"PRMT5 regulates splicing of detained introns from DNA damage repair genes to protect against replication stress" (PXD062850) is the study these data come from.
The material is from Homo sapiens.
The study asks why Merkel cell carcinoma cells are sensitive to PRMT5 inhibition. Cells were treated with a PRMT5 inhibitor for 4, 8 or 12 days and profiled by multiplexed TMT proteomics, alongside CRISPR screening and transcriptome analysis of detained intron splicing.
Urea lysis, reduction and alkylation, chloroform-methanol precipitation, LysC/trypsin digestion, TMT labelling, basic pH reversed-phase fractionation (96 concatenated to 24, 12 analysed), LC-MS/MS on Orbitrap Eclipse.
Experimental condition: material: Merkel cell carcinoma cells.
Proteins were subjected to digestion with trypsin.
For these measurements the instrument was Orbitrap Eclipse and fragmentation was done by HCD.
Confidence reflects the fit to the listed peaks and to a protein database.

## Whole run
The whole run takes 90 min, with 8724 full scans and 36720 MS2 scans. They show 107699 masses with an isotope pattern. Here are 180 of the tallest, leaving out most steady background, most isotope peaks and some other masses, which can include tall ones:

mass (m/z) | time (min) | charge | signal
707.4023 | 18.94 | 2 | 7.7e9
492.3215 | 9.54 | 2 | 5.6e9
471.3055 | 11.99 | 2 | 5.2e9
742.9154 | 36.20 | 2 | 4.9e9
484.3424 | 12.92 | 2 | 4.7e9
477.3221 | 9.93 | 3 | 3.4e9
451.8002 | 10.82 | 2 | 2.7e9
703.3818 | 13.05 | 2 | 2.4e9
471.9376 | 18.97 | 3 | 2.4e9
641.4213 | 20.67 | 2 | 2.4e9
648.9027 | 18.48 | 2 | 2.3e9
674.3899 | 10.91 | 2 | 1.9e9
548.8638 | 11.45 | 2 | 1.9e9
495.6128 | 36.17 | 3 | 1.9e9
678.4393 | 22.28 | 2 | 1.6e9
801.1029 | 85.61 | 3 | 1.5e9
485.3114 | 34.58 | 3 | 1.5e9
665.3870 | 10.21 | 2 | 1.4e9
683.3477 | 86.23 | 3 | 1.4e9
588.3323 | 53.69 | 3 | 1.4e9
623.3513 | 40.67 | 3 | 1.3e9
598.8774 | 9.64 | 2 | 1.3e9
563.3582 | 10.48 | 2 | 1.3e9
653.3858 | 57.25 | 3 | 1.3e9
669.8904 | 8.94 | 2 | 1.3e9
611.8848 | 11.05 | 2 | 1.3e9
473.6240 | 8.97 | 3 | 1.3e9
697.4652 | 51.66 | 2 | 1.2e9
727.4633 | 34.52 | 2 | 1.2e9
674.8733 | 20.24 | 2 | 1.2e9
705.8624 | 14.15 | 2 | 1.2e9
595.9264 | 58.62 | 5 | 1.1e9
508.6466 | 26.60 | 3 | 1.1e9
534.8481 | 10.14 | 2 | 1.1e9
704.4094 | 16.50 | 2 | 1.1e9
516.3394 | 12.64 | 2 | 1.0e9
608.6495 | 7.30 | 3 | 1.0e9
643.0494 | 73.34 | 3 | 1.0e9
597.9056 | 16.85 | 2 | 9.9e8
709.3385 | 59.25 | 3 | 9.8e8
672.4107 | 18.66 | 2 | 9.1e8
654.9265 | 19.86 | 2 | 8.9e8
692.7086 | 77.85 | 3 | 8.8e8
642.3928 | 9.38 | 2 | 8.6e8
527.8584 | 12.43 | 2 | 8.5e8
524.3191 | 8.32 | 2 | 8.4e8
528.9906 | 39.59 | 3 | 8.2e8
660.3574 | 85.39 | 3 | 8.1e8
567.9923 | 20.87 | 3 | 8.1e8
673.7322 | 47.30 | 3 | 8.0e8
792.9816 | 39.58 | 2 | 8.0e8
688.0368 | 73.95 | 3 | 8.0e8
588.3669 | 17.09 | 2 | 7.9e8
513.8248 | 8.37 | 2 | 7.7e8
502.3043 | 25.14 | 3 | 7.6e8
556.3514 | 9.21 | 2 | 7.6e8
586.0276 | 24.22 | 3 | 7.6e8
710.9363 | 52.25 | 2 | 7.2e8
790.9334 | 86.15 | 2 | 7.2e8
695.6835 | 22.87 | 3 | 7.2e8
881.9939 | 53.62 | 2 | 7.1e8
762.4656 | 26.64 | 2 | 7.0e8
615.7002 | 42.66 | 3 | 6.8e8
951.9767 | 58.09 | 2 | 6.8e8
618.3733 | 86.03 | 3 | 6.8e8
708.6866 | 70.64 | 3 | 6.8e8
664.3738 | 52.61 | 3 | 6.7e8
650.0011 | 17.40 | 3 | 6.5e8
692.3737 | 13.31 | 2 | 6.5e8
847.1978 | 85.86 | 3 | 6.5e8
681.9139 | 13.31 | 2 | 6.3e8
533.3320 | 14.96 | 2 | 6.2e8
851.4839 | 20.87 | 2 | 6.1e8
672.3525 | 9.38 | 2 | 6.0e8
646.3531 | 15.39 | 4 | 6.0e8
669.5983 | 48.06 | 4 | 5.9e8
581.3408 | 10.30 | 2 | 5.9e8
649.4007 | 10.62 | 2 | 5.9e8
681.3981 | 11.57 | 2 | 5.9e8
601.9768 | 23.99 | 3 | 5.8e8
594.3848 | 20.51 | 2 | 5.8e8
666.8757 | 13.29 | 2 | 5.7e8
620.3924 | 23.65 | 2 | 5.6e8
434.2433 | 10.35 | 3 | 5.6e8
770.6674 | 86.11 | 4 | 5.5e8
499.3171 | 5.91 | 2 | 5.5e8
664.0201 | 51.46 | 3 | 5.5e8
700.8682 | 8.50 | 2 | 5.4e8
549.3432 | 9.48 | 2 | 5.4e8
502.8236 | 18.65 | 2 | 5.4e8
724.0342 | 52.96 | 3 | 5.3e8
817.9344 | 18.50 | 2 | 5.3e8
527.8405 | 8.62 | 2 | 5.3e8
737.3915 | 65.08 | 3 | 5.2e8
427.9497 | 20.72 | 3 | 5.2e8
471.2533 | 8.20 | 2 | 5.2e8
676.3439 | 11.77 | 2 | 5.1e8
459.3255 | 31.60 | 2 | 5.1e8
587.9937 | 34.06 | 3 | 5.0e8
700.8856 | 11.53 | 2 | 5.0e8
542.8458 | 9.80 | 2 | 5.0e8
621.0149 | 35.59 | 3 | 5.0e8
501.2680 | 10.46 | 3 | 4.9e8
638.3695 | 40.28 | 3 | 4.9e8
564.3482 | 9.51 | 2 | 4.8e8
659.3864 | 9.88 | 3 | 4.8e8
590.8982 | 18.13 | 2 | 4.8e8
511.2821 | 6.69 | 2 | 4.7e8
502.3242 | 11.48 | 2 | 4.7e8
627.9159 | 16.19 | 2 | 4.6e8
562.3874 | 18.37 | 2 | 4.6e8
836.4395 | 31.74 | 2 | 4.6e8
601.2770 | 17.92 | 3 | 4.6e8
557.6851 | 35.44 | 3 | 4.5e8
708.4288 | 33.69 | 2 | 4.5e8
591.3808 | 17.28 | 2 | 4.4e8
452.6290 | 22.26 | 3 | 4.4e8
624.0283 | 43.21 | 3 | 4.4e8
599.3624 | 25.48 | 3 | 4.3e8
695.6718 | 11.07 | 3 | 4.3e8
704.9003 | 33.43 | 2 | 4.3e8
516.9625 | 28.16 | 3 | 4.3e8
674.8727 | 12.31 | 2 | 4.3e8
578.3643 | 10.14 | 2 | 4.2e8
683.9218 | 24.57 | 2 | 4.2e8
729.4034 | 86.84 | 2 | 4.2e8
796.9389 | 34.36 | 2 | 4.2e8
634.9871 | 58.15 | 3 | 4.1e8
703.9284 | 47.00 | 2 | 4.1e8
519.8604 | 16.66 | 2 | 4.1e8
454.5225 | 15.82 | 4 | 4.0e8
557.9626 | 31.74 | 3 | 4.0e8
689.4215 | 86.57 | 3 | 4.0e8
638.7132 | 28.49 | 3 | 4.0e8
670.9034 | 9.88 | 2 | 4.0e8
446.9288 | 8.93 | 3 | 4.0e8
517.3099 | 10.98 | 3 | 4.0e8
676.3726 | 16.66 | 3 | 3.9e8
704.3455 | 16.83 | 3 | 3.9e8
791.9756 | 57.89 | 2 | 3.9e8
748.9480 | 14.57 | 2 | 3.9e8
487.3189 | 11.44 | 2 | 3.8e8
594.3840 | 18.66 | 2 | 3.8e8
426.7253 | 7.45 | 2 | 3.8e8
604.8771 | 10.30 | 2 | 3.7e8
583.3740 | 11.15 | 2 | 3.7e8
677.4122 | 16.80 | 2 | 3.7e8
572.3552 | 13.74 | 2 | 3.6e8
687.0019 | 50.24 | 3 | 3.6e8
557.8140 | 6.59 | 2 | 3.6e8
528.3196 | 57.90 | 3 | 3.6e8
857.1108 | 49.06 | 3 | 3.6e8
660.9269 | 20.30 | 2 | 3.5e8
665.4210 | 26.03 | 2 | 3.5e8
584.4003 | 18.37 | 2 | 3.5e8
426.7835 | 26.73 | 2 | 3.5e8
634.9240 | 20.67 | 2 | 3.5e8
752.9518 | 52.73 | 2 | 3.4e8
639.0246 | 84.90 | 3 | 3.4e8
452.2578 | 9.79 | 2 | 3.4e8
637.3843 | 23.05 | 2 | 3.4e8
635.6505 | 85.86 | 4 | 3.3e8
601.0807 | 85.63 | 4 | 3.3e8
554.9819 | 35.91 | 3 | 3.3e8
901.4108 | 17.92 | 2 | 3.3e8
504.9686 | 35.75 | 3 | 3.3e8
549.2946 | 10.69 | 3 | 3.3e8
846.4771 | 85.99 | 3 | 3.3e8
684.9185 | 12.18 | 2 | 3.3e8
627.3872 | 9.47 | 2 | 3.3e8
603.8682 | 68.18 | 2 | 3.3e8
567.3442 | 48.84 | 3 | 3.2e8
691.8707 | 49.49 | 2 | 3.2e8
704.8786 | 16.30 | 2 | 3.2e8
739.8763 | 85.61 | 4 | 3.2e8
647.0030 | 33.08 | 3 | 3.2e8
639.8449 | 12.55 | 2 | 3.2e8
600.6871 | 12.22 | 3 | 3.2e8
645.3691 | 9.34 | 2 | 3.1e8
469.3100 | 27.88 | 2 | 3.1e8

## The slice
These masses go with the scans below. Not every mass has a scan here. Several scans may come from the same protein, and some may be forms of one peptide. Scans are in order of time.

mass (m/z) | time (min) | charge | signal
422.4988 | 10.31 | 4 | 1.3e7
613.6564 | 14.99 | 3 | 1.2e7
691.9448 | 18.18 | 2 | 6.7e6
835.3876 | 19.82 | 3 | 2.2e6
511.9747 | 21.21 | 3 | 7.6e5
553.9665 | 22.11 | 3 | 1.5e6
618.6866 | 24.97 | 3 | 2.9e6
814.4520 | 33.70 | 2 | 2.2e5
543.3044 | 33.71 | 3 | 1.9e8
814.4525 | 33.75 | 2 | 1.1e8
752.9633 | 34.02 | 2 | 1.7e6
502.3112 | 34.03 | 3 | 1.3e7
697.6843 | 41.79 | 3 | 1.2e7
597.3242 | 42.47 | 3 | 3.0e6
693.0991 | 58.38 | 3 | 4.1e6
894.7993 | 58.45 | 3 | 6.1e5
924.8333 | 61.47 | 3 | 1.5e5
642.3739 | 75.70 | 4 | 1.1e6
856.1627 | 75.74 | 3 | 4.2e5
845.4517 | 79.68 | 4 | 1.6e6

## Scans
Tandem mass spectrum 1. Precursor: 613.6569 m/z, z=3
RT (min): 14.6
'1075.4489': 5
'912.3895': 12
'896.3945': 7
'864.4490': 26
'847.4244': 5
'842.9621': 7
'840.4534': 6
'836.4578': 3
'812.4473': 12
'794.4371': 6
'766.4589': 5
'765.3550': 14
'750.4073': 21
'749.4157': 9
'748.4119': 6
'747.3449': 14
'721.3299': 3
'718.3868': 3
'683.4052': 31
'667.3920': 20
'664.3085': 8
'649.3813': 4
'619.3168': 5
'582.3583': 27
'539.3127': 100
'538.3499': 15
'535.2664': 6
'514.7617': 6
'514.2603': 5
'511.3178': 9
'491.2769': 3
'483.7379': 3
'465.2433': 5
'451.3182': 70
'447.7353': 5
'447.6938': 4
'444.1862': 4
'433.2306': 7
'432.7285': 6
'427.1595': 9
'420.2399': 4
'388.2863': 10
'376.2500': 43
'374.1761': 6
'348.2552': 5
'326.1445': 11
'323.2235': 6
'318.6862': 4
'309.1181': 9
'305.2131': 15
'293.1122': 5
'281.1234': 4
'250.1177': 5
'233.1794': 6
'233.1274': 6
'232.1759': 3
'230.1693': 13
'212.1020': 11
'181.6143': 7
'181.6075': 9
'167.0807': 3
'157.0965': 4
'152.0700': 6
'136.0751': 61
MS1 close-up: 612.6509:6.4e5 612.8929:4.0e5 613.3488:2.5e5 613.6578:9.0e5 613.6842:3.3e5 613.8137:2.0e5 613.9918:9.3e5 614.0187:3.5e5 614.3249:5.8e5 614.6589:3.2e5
Assignments: 451.3182 y1 +K[TMTpro] | 582.3583 y2 +M | 683.4052 y3 +T | 812.4473 y4 +E | 376.2500 b1 +[TMTpro]-A | 539.3127 b2 +Y | 750.4073 b4 +PN | 864.4490 b5 +N | 794.4371 y4-H2O | 847.4244 b5-NH3 | 348.2552 a1 | 511.3178 a2 | 836.4578 a5 | 212.1020 internal PN | 293.1122 internal YE | 326.1445 internal PNN | 136.0751 Y immonium | 305.2131 tag ion
Best hit: [TMTpro]-AYPNNYETMK[TMTpro]
Probability: 0.99

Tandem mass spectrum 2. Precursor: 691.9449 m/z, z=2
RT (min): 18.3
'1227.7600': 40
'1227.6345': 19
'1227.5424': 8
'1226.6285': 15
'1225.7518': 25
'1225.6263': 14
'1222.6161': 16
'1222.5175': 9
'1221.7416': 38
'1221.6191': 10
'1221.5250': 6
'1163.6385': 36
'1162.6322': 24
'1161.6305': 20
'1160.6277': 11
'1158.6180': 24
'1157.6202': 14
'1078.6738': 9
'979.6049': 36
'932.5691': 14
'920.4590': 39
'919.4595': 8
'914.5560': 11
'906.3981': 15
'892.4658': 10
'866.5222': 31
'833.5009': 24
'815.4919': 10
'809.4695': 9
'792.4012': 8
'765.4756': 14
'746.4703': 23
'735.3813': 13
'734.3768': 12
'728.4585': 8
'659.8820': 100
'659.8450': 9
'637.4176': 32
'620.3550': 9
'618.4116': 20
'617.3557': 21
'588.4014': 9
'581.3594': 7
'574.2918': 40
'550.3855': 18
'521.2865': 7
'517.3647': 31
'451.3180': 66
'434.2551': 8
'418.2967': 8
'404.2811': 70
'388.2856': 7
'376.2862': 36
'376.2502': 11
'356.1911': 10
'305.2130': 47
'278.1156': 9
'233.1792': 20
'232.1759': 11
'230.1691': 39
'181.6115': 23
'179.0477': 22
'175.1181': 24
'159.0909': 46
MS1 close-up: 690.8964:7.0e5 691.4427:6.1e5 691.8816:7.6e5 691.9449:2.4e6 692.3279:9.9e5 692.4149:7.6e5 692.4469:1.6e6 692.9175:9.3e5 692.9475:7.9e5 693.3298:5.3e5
Assignments: 451.3180 y1 +K[TMTpro] | 550.3855 y2 +V | 637.4176 y3 +S | 765.4756 y4 +Q | 866.5222 y5 +T | 979.6049 y6 +L | 404.2811 b1 +[TMTpro]-V | 517.3647 b2 +L | 618.4116 b3 +T | 746.4703 b4 +Q | 833.5009 b5 +S | 932.5691 b6 +V | 728.4585 b4-H2O | 815.4919 b5-H2O | 914.5560 b6-H2O | 376.2862 a1 | 305.2130 tag ion
Best hit: [TMTpro]-VLTQSVK[TMTpro]
Probability: 0.99

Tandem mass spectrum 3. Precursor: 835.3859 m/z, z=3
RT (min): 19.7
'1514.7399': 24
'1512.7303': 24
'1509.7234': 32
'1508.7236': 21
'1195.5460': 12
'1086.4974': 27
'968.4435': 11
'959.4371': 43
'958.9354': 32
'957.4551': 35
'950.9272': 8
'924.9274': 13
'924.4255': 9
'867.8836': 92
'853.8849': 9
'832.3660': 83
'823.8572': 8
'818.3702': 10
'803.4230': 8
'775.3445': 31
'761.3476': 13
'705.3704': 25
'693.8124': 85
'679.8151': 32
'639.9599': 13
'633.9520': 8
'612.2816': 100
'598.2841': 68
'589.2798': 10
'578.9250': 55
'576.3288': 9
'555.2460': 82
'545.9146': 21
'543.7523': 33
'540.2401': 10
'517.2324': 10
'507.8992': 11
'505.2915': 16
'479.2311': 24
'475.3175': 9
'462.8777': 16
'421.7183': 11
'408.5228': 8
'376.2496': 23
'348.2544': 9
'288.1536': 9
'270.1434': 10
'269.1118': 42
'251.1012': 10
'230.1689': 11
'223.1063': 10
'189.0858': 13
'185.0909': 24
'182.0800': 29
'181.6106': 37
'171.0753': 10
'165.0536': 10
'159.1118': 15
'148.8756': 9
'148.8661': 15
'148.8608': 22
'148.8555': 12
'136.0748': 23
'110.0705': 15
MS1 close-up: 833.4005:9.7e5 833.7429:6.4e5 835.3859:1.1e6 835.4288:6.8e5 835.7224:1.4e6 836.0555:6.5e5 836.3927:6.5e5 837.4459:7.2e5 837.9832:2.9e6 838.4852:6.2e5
Assignments: 182.0800 y1 +Y | 269.1118 y2 +S | 376.2496 b1 +[TMTpro]-A | 505.2915 b2 +E | 576.3288 b3 +A | 705.3704 b4 +E | 421.7183 b5²⁺ +H | 957.4551 b6 +D | 479.2311 b6²⁺ | 1086.4974 b7 +E | 543.7523 b7²⁺ | 612.2816 b8²⁺ +H | 693.8124 b9²⁺ +Y | 775.3445 b10²⁺ +Y | 832.3660 b11²⁺ +N | 867.8836 b12²⁺ +A | 924.4255 b13²⁺ +I | 251.1012 y2-H2O | 823.8572 b11-NH3²⁺ | 958.9354 b14-H2O²⁺ | 348.2544 a1 | 171.0753 internal TS-H2O | 189.0858 internal TS | 270.1434 internal SVT-H2O | 288.1536 internal SVT | 110.0705 H immonium | 136.0748 Y immonium | 924.9274 b13²⁺+i | 959.4371 b14-H2O²⁺+i
Best hit: [TMTpro]-AEAEHDEHYYNAISVTTSY
Probability: 0.99

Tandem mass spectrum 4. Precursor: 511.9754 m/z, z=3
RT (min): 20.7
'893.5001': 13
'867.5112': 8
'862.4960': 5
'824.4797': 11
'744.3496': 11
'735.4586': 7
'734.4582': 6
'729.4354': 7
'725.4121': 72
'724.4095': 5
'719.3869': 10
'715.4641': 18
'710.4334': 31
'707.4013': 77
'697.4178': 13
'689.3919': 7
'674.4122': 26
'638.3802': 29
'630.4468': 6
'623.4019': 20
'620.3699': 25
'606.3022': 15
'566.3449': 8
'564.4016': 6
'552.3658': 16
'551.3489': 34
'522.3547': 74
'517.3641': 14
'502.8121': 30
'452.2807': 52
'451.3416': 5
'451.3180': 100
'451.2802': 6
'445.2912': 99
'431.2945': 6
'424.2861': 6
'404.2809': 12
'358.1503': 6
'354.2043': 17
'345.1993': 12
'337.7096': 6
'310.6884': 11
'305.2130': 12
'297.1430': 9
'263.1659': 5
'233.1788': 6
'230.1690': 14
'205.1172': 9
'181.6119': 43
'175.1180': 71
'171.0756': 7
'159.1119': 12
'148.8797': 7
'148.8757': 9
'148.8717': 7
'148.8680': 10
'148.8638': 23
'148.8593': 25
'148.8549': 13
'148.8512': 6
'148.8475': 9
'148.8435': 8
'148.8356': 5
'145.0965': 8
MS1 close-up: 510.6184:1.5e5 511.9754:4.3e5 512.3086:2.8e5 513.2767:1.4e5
Assignments: 451.3180 y1 +K[TMTpro] | 522.3547 y2 +A | 623.4019 y3 +T | 710.4334 y4 +S | 452.2807 b1 +[TMTpro]-F | 551.3489 b2 +V | 638.3802 b3 +S | 725.4121 b4 +S | 824.4797 b5 +V | 620.3699 b3-H2O | 707.4013 b4-H2O | 893.5001 b6-H2O | 424.2861 a1 | 697.4178 a4 | 305.2130 tag ion
Best hit: [TMTpro]-FVSSVSTAK[TMTpro]
Probability: 0.99

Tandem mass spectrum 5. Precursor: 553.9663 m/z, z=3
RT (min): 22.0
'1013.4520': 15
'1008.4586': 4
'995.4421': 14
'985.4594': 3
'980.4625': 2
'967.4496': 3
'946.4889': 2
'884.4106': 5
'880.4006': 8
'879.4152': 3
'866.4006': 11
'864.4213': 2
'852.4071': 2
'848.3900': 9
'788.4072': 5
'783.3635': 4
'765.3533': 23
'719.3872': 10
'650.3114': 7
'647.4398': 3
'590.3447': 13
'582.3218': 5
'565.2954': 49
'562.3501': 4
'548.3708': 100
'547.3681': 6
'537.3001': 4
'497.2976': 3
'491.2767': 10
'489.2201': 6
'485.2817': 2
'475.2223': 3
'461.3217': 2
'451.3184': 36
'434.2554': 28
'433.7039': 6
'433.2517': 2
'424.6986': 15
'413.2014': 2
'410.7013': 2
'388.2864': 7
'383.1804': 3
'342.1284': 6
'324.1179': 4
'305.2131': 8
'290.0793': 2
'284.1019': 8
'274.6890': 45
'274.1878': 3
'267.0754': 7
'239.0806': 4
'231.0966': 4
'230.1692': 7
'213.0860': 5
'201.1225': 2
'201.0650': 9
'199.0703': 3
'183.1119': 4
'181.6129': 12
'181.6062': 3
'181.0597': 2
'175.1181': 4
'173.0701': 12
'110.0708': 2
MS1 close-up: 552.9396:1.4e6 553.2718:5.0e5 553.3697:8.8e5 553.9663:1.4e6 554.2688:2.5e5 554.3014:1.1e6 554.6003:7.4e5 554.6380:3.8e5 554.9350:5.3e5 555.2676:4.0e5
Assignments: 451.3184 y1 +K[TMTpro] | 548.3708 y2 +P | 274.6890 y2²⁺ | 647.4398 y3 +V | 434.2554 b1 +[TMTpro]-E | 565.2954 b2 +M | 783.3635 b3 +W[Dioxidation] | 884.4106 b4 +T | 1013.4520 b5 +E | 765.3533 b3-H2O | 866.4006 b4-H2O | 995.4421 b5-H2O | 537.3001 a2 | 985.4594 a5 | 213.0860 internal TE-H2O | 231.0966 internal TE | 305.2131 tag ion
Best hit: [TMTpro]-EMW[Dioxidation]TEVPK[TMTpro]
Probability: 0.90

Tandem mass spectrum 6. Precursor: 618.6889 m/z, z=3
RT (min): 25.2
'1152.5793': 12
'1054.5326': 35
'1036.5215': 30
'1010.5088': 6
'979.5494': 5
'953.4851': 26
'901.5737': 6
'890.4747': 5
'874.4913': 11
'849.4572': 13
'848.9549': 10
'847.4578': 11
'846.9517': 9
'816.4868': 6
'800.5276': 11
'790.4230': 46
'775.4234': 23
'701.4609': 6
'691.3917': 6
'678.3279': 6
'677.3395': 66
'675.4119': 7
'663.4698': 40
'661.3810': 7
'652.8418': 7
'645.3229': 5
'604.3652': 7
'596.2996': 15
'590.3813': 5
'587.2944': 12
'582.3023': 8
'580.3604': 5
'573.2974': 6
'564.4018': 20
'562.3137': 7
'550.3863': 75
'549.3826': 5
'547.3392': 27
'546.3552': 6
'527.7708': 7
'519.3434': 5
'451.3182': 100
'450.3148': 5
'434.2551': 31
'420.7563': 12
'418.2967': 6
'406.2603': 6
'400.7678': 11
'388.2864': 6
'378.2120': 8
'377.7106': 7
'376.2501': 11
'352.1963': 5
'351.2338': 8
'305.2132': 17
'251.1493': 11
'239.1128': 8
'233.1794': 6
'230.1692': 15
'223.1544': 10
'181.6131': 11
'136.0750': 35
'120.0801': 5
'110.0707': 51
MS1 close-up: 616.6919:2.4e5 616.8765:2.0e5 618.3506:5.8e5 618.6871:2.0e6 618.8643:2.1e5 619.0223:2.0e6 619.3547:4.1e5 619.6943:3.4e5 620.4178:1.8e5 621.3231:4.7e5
Assignments: 451.3182 y1 +K[TMTpro] | 550.3863 y2 +V | 663.4698 y3 +L | 800.5276 y4 +H | 400.7678 y4²⁺ | 901.5737 y5 +T | 434.2551 b1 +[TMTpro]-E | 562.3137 b2 +Q | 677.3395 b3 +D | 790.4230 b4 +I | 953.4851 b5 +Y | 1054.5326 b6 +T | 596.2996 b7²⁺ +H | 652.8418 b8²⁺ +L | 580.3604 y7-H2O²⁺ | 1036.5215 b6-H2O | 587.2944 b7-H2O²⁺ | 406.2603 a1 | 223.1544 internal HL-CO | 239.1128 internal TH | 251.1493 internal HL | 352.1963 internal THL | 110.0707 H immonium | 136.0750 Y immonium | 305.2132 tag ion
Best hit: [TMTpro]-EQDIYTHLVK[TMTpro]
Probability: 0.99
Another precursor seems to contribute: [TMTpro]-ALDGNVYDHLK[TMTpro]/3 at m/z 618.35, with 564.4018 y2 | 661.3810 b4 | 701.4609 y3 | 775.4234 b5 | 816.4868 y4 | 874.4913 b6 | 979.5494 y5 | 1152.5793 b8

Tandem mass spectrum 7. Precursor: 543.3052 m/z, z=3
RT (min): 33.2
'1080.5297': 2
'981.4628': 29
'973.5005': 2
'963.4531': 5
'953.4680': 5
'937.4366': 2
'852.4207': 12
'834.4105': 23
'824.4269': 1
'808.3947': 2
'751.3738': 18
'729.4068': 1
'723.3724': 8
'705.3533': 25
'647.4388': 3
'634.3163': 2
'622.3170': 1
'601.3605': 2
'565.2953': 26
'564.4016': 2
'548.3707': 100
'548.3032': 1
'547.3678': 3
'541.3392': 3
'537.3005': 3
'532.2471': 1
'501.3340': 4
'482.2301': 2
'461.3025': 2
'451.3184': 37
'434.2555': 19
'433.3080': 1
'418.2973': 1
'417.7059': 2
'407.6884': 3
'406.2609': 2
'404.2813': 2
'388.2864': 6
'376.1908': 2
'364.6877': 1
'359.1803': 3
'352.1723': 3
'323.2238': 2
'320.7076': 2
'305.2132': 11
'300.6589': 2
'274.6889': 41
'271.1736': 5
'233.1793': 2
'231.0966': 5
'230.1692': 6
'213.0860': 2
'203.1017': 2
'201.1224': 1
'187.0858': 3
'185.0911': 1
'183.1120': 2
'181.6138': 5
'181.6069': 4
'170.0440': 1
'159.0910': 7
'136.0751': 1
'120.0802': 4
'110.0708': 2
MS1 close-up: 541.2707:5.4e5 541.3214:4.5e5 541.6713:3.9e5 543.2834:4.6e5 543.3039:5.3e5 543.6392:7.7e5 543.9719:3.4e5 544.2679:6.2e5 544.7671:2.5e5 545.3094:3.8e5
Compared with scan 5, this peptide measures about 31.98 Da lighter. The peaks in common include that scan's b1, b2, y1, y2, y2²⁺ and y3. Shifted by that mass: that scan's b3 to 751.3738, b4 to 852.4207, b5 to 981.4628.
Assignments: 451.3184 y1 +K[TMTpro] | 548.3707 y2 +P | 274.6889 y2²⁺ | 647.4388 y3 +V | 434.2555 b1 +[TMTpro]-E | 565.2953 b2 +M | 751.3738 b3 +W | 852.4207 b4 +T | 981.4628 b5 +E | 1080.5297 b6 +V | 433.3080 y1-H2O | 834.4105 b4-H2O | 963.4531 b5-H2O | 406.2609 a1 | 723.3724 a3 | 824.4269 a4 | 953.4680 a5 | 537.3005 p-H2O³⁺ | 203.1017 internal TE-CO | 213.0860 internal TE-H2O | 231.0966 internal TE | 159.0910 W immonium | 305.2132 tag ion
Best hit: [TMTpro]-EMWTEVPK[TMTpro]
Probability: 0.99

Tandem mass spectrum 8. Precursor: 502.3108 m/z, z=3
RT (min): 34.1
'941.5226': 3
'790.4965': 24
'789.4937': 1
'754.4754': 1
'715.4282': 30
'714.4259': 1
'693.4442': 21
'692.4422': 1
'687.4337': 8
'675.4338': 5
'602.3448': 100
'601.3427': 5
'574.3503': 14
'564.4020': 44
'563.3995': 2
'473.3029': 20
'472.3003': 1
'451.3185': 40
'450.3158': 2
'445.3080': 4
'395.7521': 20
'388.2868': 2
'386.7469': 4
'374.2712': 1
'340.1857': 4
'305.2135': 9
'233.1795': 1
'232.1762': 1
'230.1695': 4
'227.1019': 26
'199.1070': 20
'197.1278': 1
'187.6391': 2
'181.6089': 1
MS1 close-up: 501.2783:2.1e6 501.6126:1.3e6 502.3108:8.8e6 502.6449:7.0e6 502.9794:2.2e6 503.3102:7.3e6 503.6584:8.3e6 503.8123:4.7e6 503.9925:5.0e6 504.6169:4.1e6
Assignments: 451.3185 y1 +K[TMTpro] | 564.4020 y2 +L | 693.4442 y3 +E | 790.4965 y4 +P | 395.7521 y4²⁺ | 473.3029 b2 +[TMTpro]-PA | 602.3448 b3 +E | 715.4282 b4 +I | 941.5226 b6 +PE | 675.4338 y3-H2O | 386.7469 y4-H2O²⁺ | 374.2712 a1 | 445.3080 a2 | 574.3503 a3 | 687.4337 a4 | 199.1070 internal PE-CO | 227.1019 internal PE | 340.1857 internal EIP | 305.2135 tag ion
Best hit: [TMTpro]-PAEIPELK[TMTpro]
Probability: 0.99

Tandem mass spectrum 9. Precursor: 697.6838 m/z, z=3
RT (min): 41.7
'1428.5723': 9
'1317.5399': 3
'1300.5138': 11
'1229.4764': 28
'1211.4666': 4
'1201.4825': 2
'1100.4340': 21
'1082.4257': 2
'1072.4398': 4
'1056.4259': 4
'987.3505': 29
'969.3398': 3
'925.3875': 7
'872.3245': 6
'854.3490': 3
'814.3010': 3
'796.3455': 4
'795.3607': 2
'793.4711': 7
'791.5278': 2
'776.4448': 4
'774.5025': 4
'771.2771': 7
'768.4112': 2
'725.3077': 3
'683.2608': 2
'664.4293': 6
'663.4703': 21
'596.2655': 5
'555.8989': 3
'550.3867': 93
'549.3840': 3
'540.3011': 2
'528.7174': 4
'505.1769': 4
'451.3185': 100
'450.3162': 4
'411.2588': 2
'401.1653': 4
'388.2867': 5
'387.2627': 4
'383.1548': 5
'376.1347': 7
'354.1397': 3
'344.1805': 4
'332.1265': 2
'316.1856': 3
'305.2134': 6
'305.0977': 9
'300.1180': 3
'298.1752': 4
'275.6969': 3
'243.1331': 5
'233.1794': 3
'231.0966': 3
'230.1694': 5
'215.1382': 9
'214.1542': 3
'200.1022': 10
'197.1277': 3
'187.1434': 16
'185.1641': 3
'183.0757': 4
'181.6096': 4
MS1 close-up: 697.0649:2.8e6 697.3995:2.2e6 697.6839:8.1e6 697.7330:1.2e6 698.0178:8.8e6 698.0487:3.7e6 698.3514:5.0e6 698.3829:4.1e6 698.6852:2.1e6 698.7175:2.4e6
Assignments: 451.3185 y1 +K[TMTpro] | 550.3867 y2 +V | 275.6969 y2²⁺ | 663.4703 y3 +I | 791.5278 y4 +Q | 305.0977 b2 +[Acetyl]-MM | 376.1347 b3 +A | 505.1769 b4 +E | 771.2771 b6 +EH | 872.3245 b7 +T | 987.3505 b8 +D | 1100.4340 b9 +L | 1229.4764 b10 +E | 1300.5138 b11 +A | 1428.5723 b12 +Q | 774.5025 y4-NH3 | 969.3398 b8-H2O | 1082.4257 b9-H2O | 1211.4666 b10-H2O | 1072.4398 a9 | 1201.4825 a10 | 200.1022 internal AQ | 215.1382 internal LE-CO | 243.1331 internal LE | 332.1265 internal MAE | 354.1397 internal HTD | 305.2134 tag ion
Best hit: [Acetyl]-MMAEEHTDLEAQIVK[TMTpro]
Probability: 0.99

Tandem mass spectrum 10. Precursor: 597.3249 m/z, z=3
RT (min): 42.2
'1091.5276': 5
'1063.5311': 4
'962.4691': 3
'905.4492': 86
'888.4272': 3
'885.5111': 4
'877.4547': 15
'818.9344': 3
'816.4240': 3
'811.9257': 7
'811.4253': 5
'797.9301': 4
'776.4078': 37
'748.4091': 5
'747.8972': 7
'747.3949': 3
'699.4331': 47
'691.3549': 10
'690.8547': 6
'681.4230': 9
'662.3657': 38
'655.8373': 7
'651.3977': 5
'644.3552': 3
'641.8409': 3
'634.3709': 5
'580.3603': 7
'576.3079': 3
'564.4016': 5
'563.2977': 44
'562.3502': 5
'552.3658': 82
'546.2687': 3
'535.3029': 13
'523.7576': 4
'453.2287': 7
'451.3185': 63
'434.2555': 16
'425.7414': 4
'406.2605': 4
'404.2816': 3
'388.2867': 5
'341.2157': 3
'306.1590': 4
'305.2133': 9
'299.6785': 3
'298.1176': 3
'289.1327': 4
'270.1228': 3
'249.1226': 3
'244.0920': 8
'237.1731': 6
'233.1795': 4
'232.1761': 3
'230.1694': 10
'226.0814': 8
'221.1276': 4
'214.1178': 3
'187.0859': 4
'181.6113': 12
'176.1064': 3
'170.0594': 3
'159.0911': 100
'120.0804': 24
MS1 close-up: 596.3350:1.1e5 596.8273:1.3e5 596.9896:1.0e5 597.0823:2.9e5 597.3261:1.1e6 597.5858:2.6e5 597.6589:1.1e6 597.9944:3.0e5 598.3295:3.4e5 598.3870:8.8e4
Assignments: 451.3185 y1 +K[TMTpro] | 552.3658 y2 +T | 699.4331 y3 +F | 885.5111 y4 +W | 434.2555 b1 +[TMTpro]-E | 563.2977 b2 +E | 662.3657 b3 +V | 776.4078 b4 +N | 905.4492 b5 +E | 1091.5276 b6 +W | 681.4230 y3-H2O | 341.2157 y3-H2O²⁺ | 644.3552 b3-H2O | 888.4272 b5-NH3 | 406.2605 a1 | 535.3029 a2 | 634.3709 a3 | 748.4091 a4 | 877.4547 a5 | 1063.5311 a6 | 214.1178 internal VN | 221.1276 internal FT-CO | 226.0814 internal NE-H2O | 244.0920 internal NE | 249.1226 internal FT | 120.0804 F immonium | 159.0911 W immonium | 305.2133 tag ion
Best hit: [TMTpro]-EEVNEWFTK[TMTpro]
Probability: 0.99

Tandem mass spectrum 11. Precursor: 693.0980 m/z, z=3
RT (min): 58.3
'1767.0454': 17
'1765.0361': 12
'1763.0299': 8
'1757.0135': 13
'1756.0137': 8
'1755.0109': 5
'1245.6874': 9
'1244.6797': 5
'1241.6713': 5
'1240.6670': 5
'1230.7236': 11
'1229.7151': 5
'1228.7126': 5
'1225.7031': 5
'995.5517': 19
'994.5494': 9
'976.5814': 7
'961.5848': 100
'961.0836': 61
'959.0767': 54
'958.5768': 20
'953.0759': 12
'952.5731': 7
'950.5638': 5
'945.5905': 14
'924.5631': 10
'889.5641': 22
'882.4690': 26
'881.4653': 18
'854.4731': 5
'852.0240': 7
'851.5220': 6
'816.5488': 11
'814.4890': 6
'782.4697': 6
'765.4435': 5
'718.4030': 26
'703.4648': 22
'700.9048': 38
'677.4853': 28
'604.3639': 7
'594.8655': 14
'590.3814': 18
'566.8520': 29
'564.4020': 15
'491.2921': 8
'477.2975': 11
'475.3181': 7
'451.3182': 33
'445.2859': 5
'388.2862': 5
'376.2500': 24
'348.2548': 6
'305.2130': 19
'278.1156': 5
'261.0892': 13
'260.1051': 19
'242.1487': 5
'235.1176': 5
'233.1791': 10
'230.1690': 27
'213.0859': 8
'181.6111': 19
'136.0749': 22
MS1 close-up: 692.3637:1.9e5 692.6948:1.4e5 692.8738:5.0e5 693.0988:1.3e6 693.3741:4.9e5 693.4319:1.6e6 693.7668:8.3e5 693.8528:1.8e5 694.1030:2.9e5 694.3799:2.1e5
Assignments: 451.3182 y1 +K[TMTpro] | 564.4020 y2 +L | 677.4853 y3 +L | 889.5641 y5 +PD | 445.2859 y5²⁺ | 566.8520 y7²⁺ +SR | 851.5220 y12²⁺ | 376.2500 b1 +[TMTpro]-A | 477.2975 b2 +T | 590.3814 b3 +L | 703.4648 b4 +L | 816.5488 b5 +L | 945.5905 b6 +E | 594.8655 b8²⁺ +SR | 700.9048 b10²⁺ +PD | 348.2548 a1 | 305.2130 tag ion | 852.0240 y12²⁺+i
Best hit: [TMTpro]-ATLLLESRPDLLK[TMTpro]
Probability: 0.99

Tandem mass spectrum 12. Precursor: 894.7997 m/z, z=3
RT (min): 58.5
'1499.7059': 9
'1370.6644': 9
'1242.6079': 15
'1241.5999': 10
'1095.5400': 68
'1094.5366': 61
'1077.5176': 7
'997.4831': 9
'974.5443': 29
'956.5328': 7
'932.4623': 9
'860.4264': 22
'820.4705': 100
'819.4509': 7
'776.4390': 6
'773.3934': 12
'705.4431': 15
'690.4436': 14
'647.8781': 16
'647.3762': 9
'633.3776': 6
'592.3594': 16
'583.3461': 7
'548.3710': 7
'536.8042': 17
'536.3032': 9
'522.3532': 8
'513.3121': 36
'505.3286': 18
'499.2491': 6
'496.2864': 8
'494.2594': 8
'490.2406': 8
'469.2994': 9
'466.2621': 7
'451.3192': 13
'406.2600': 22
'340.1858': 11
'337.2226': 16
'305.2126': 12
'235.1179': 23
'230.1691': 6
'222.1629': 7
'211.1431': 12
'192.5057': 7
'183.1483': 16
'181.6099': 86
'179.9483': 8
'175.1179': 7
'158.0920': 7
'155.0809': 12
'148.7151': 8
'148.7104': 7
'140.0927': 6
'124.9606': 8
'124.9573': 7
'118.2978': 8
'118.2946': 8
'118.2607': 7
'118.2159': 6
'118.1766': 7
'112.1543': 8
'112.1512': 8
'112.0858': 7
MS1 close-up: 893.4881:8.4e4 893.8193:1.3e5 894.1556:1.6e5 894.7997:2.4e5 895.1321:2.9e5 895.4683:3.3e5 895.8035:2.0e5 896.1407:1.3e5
Assignments: 175.1179 y1 +R | 513.3121 y4 +PQL | 773.3934 y6 +ME | 860.4264 y7 +S | 997.4831 y8 +H | 499.2491 y8²⁺ | 1094.5366 y9 +P | 1241.5999 y10 +F | 406.2600 b1 +[TMTpro]-T | 505.3286 b2 +V | 592.3594 b3 +S | 705.4431 b4 +L | 820.4705 b5 +D | 974.5443 b7 +PG | 158.0920 y1-NH3 | 496.2864 y4-NH3 | 490.2406 y8-H2O²⁺ | 1077.5176 y9-NH3 | 956.5328 b7-H2O | 155.0809 internal PG | 183.1483 internal PL-CO | 211.1431 internal PL | 235.1179 internal PH | 340.1858 internal PLE | 494.2594 internal PGPLE | 112.0858 R-NH3 immonium | 305.2126 tag ion | 1095.5400 y9+i
Best hit: [TMTpro]-TVSLDPGPLEQFPHSMEPQLR
Probability: 0.99

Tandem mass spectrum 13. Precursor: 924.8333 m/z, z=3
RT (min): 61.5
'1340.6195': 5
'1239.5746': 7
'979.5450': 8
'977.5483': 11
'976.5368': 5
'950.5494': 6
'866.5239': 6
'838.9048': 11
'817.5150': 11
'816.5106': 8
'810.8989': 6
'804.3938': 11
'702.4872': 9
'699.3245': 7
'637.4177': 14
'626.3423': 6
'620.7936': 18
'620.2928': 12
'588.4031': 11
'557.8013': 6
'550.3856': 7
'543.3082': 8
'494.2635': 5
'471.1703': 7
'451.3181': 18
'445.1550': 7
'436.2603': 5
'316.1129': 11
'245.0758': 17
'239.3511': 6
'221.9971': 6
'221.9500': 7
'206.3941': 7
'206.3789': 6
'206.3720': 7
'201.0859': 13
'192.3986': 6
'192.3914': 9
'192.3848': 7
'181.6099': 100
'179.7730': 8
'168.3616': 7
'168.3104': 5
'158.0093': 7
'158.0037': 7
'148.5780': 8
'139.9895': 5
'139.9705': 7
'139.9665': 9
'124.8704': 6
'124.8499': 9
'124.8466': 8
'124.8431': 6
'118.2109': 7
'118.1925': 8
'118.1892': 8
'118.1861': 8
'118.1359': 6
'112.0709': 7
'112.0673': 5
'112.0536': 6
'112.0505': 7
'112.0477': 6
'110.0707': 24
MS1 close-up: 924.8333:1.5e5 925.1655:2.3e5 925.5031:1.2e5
Against scan 2, the neutral mass is about 1389.60 Da heavier. The peaks in common include that scan's y1, y2, y3 and y5.
Assignments: 451.3181 y1 +K[TMTpro] | 550.3856 y2 +V | 637.4177 y3 +S | 866.5239 y5 +TQ | 1239.5746 b7 | 620.2928 b7²⁺ | 1340.6195 b8 +T | 699.3245 b9²⁺ +G | 804.3938 b11²⁺ +PL | 838.9048 b12-H2O²⁺ | 620.7936 b7²⁺+i
Best hit: [TMTpro]-REEEEFN[Deamidated]TGPLSVLTQSVK[TMTpro]
Probability: 0.85

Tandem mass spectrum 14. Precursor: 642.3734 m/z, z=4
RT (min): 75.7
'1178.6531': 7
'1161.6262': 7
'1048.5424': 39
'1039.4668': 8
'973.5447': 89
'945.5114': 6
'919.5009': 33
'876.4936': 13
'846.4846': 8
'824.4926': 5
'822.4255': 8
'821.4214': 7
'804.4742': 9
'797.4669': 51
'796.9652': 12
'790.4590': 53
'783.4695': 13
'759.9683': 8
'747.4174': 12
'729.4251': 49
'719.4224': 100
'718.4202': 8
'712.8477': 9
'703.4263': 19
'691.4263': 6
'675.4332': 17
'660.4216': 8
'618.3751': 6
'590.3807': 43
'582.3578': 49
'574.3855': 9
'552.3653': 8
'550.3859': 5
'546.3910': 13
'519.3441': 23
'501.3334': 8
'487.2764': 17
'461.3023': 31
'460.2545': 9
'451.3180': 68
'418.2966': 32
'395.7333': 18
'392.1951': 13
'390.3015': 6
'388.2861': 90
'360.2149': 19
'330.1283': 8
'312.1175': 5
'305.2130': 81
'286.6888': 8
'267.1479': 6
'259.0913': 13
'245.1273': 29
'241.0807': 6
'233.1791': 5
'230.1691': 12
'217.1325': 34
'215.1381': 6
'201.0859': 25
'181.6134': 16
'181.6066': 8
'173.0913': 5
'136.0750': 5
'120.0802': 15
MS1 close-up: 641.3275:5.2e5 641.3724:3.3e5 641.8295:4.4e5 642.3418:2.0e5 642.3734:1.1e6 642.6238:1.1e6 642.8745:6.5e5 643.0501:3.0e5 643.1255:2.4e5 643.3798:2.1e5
Assignments: 451.3180 y1 +K[TMTpro] | 582.3578 y2 +M | 729.4251 y3 +F | 876.4936 y4 +F | 973.5447 y5 +P | 487.2764 y5²⁺ | 703.4263 y6²⁺ +K[TMTpro] | 759.9683 y7²⁺ +L | 824.4926 y8²⁺ +E | 418.2966 b1 +[TMTpro]-L | 519.3441 b2 +T | 590.3807 b3 +A | 719.4224 b4 +E | 790.4590 b5 +A | 919.5009 b6 +E | 1048.5424 b7 +E | 1161.6262 b8 +L | 797.4669 b9²⁺ +K[TMTpro] | 501.3334 b2-H2O | 390.3015 a1 | 691.4263 a4 | 173.0913 internal TA | 201.0859 internal AE | 217.1325 internal PF-CO | 241.0807 internal EE-H2O | 245.1273 internal PF | 259.0913 internal EE | 312.1175 internal EAE-H2O | 330.1283 internal EAE | 392.1951 internal PFF | 546.3910 internal LK[TMTpro] | 675.4332 internal ELK[TMTpro] | 804.4742 internal EELK[TMTpro] | 120.0802 F immonium | 305.2130 tag ion
Best hit: [TMTpro]-LTAEAEELK[TMTpro]PFFMK[TMTpro]
Probability: 0.99

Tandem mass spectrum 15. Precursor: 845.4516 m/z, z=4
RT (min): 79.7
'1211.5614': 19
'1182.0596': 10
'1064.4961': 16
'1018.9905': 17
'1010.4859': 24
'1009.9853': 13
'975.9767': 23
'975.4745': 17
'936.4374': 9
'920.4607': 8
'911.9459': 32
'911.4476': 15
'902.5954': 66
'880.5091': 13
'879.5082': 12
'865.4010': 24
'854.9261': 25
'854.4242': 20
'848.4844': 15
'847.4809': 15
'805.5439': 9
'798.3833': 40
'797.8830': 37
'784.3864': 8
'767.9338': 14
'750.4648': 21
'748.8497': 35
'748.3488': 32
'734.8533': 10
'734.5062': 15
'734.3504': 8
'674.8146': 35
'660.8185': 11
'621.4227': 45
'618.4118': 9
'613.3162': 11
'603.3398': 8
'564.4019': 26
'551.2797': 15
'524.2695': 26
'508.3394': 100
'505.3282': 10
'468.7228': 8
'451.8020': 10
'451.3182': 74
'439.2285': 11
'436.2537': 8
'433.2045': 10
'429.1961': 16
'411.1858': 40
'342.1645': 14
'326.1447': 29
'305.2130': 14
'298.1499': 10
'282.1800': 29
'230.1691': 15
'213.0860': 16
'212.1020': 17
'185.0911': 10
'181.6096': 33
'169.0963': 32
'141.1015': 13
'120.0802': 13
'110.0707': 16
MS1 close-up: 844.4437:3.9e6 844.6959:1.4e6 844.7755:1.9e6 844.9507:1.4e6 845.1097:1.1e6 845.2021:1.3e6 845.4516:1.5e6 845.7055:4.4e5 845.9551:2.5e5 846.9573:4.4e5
Assignments: 451.3182 y1 +K[TMTpro] | 508.3394 y2 +G | 621.4227 y3 +L | 734.5062 y4 +L | 805.5439 y5 +A | 902.5954 y6 +P | 451.8020 y6²⁺ | 436.2537 b1 +[TMTpro]-M | 551.2797 b2 +D | 865.4010 b5 +QAD | 936.4374 b6 +A | 1064.4961 b7 +Q | 1211.5614 b8 +F | 674.8146 b9²⁺ +H | 748.3488 b10²⁺ +F | 797.8830 b11²⁺ +V | 854.4242 b12²⁺ +L | 911.4476 b13²⁺ +N | 975.4745 b14²⁺ +Q | 1018.9905 b15²⁺ +S | 1182.0596 b18²⁺ +PNN[Deamidated] | 1009.9853 b15-H2O²⁺ | 1010.4859 b15-NH3²⁺ | 141.1015 internal PA-CO | 169.0963 internal PA | 185.0911 internal SP | 212.1020 internal PN | 282.1800 internal IPA | 110.0707 H immonium | 120.0802 F immonium | 305.2130 tag ion | 748.8497 b10²⁺+i | 798.3833 b11²⁺+i | 854.9261 b12²⁺+i | 911.9459 b13²⁺+i | 975.9767 b14²⁺+i
Best hit: [TMTpro]-MDQADAQFHFVLNQSPNN[Deamidated]IPALLGK[TMTpro] via the M+1 peak
Probability: 0.35
Other possibilities: [TMTpro]-MDQADAQFHFVLNQSPN[Deamidated]NIPALLGK[TMTpro] via the M+1 peak - 0.30; [TMTpro]-MDQADAQFHFVLNQSPNNIPALLGK[TMTpro] via the M+2 peak - 0.25
A deamidated peptide is hard to tell from a heavier isotope of the unmodified one.

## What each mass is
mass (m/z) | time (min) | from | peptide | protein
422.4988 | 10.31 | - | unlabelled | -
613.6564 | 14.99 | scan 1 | [TMTpro]-AYPNNYETMK[TMTpro] | CTR9
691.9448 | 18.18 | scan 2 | [TMTpro]-VLTQSVK[TMTpro] | SNRPD2
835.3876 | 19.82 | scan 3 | [TMTpro]-AEAEHDEHYYNAISVTTSY | CTR9
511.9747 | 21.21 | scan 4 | [TMTpro]-FVSSVSTAK[TMTpro] | CDK5RAP2
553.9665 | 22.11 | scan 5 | [TMTpro]-EMW[Dioxidation]TEVPK[TMTpro] | SNRPD2
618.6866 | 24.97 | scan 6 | [TMTpro]-EQDIYTHLVK[TMTpro] | CDK5RAP2
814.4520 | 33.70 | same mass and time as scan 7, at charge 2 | [TMTpro]-EMWTEVPK[TMTpro] | SNRPD2
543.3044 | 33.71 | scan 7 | [TMTpro]-EMWTEVPK[TMTpro] | SNRPD2
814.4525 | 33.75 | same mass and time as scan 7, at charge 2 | [TMTpro]-EMWTEVPK[TMTpro] | SNRPD2
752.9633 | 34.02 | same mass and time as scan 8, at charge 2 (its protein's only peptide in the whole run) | [TMTpro]-PAEIPELK[TMTpro] | SLC4A1AP (rests on one peptide)
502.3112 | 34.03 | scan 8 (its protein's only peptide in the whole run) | [TMTpro]-PAEIPELK[TMTpro] | SLC4A1AP (rests on one peptide)
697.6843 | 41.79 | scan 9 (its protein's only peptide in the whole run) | [Acetyl]-MMAEEHTDLEAQIVK[TMTpro] | CAV3 (rests on one peptide)
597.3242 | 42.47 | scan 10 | [TMTpro]-EEVNEWFTK[TMTpro] | MRTO4
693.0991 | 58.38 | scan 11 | [TMTpro]-ATLLLESRPDLLK[TMTpro] | CDK5RAP2
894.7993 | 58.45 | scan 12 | [TMTpro]-TVSLDPGPLEQFPHSMEPQLR | MRTO4
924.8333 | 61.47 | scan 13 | [TMTpro]-REEEEFN[Deamidated]TGPLSVLTQSVK[TMTpro] | SNRPD2
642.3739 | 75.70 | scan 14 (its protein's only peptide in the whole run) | [TMTpro]-LTAEAEELK[TMTpro]PFFMK[TMTpro] | SOAT1 (rests on one peptide)
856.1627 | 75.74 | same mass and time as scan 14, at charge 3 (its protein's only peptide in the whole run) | [TMTpro]-LTAEAEELK[TMTpro]PFFMK[TMTpro] | SOAT1 (rests on one peptide)
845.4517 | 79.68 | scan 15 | [TMTpro]-MDQADAQFHFVLNQSPNN[Deamidated]IPALLGK[TMTpro] via the M+1 peak (uncertain) | CTR9

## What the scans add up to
- Scans 1, 3 and 15: 3 peptides of RNA polymerase-associated protein CTR9 homolog (CTR9, Q6PD62). These scans cover residues 145-169, 370-379 and 483-501 of its 1173 residues.
- Scans 2, 5, 7 and 13: 3 peptides of Small nuclear ribonucleoprotein Sm D2 (SNRPD2, P62316). These scans cover residues 19-37 and 72-79 of its 118 residues.
- Scans 4, 6 and 11: 3 peptides of CDK5 regulatory subunit-associated protein 2 (CDK5RAP2, Q96SN8). These scans cover residues 560-569, 785-797 and 1779-1787 of its 1893 residues.
- Scans 10 and 12: 2 peptides of mRNA turnover protein 4 homolog (MRTO4, Q9UKD2). These scans cover residues 110-118 and 134-154 of its 239 residues.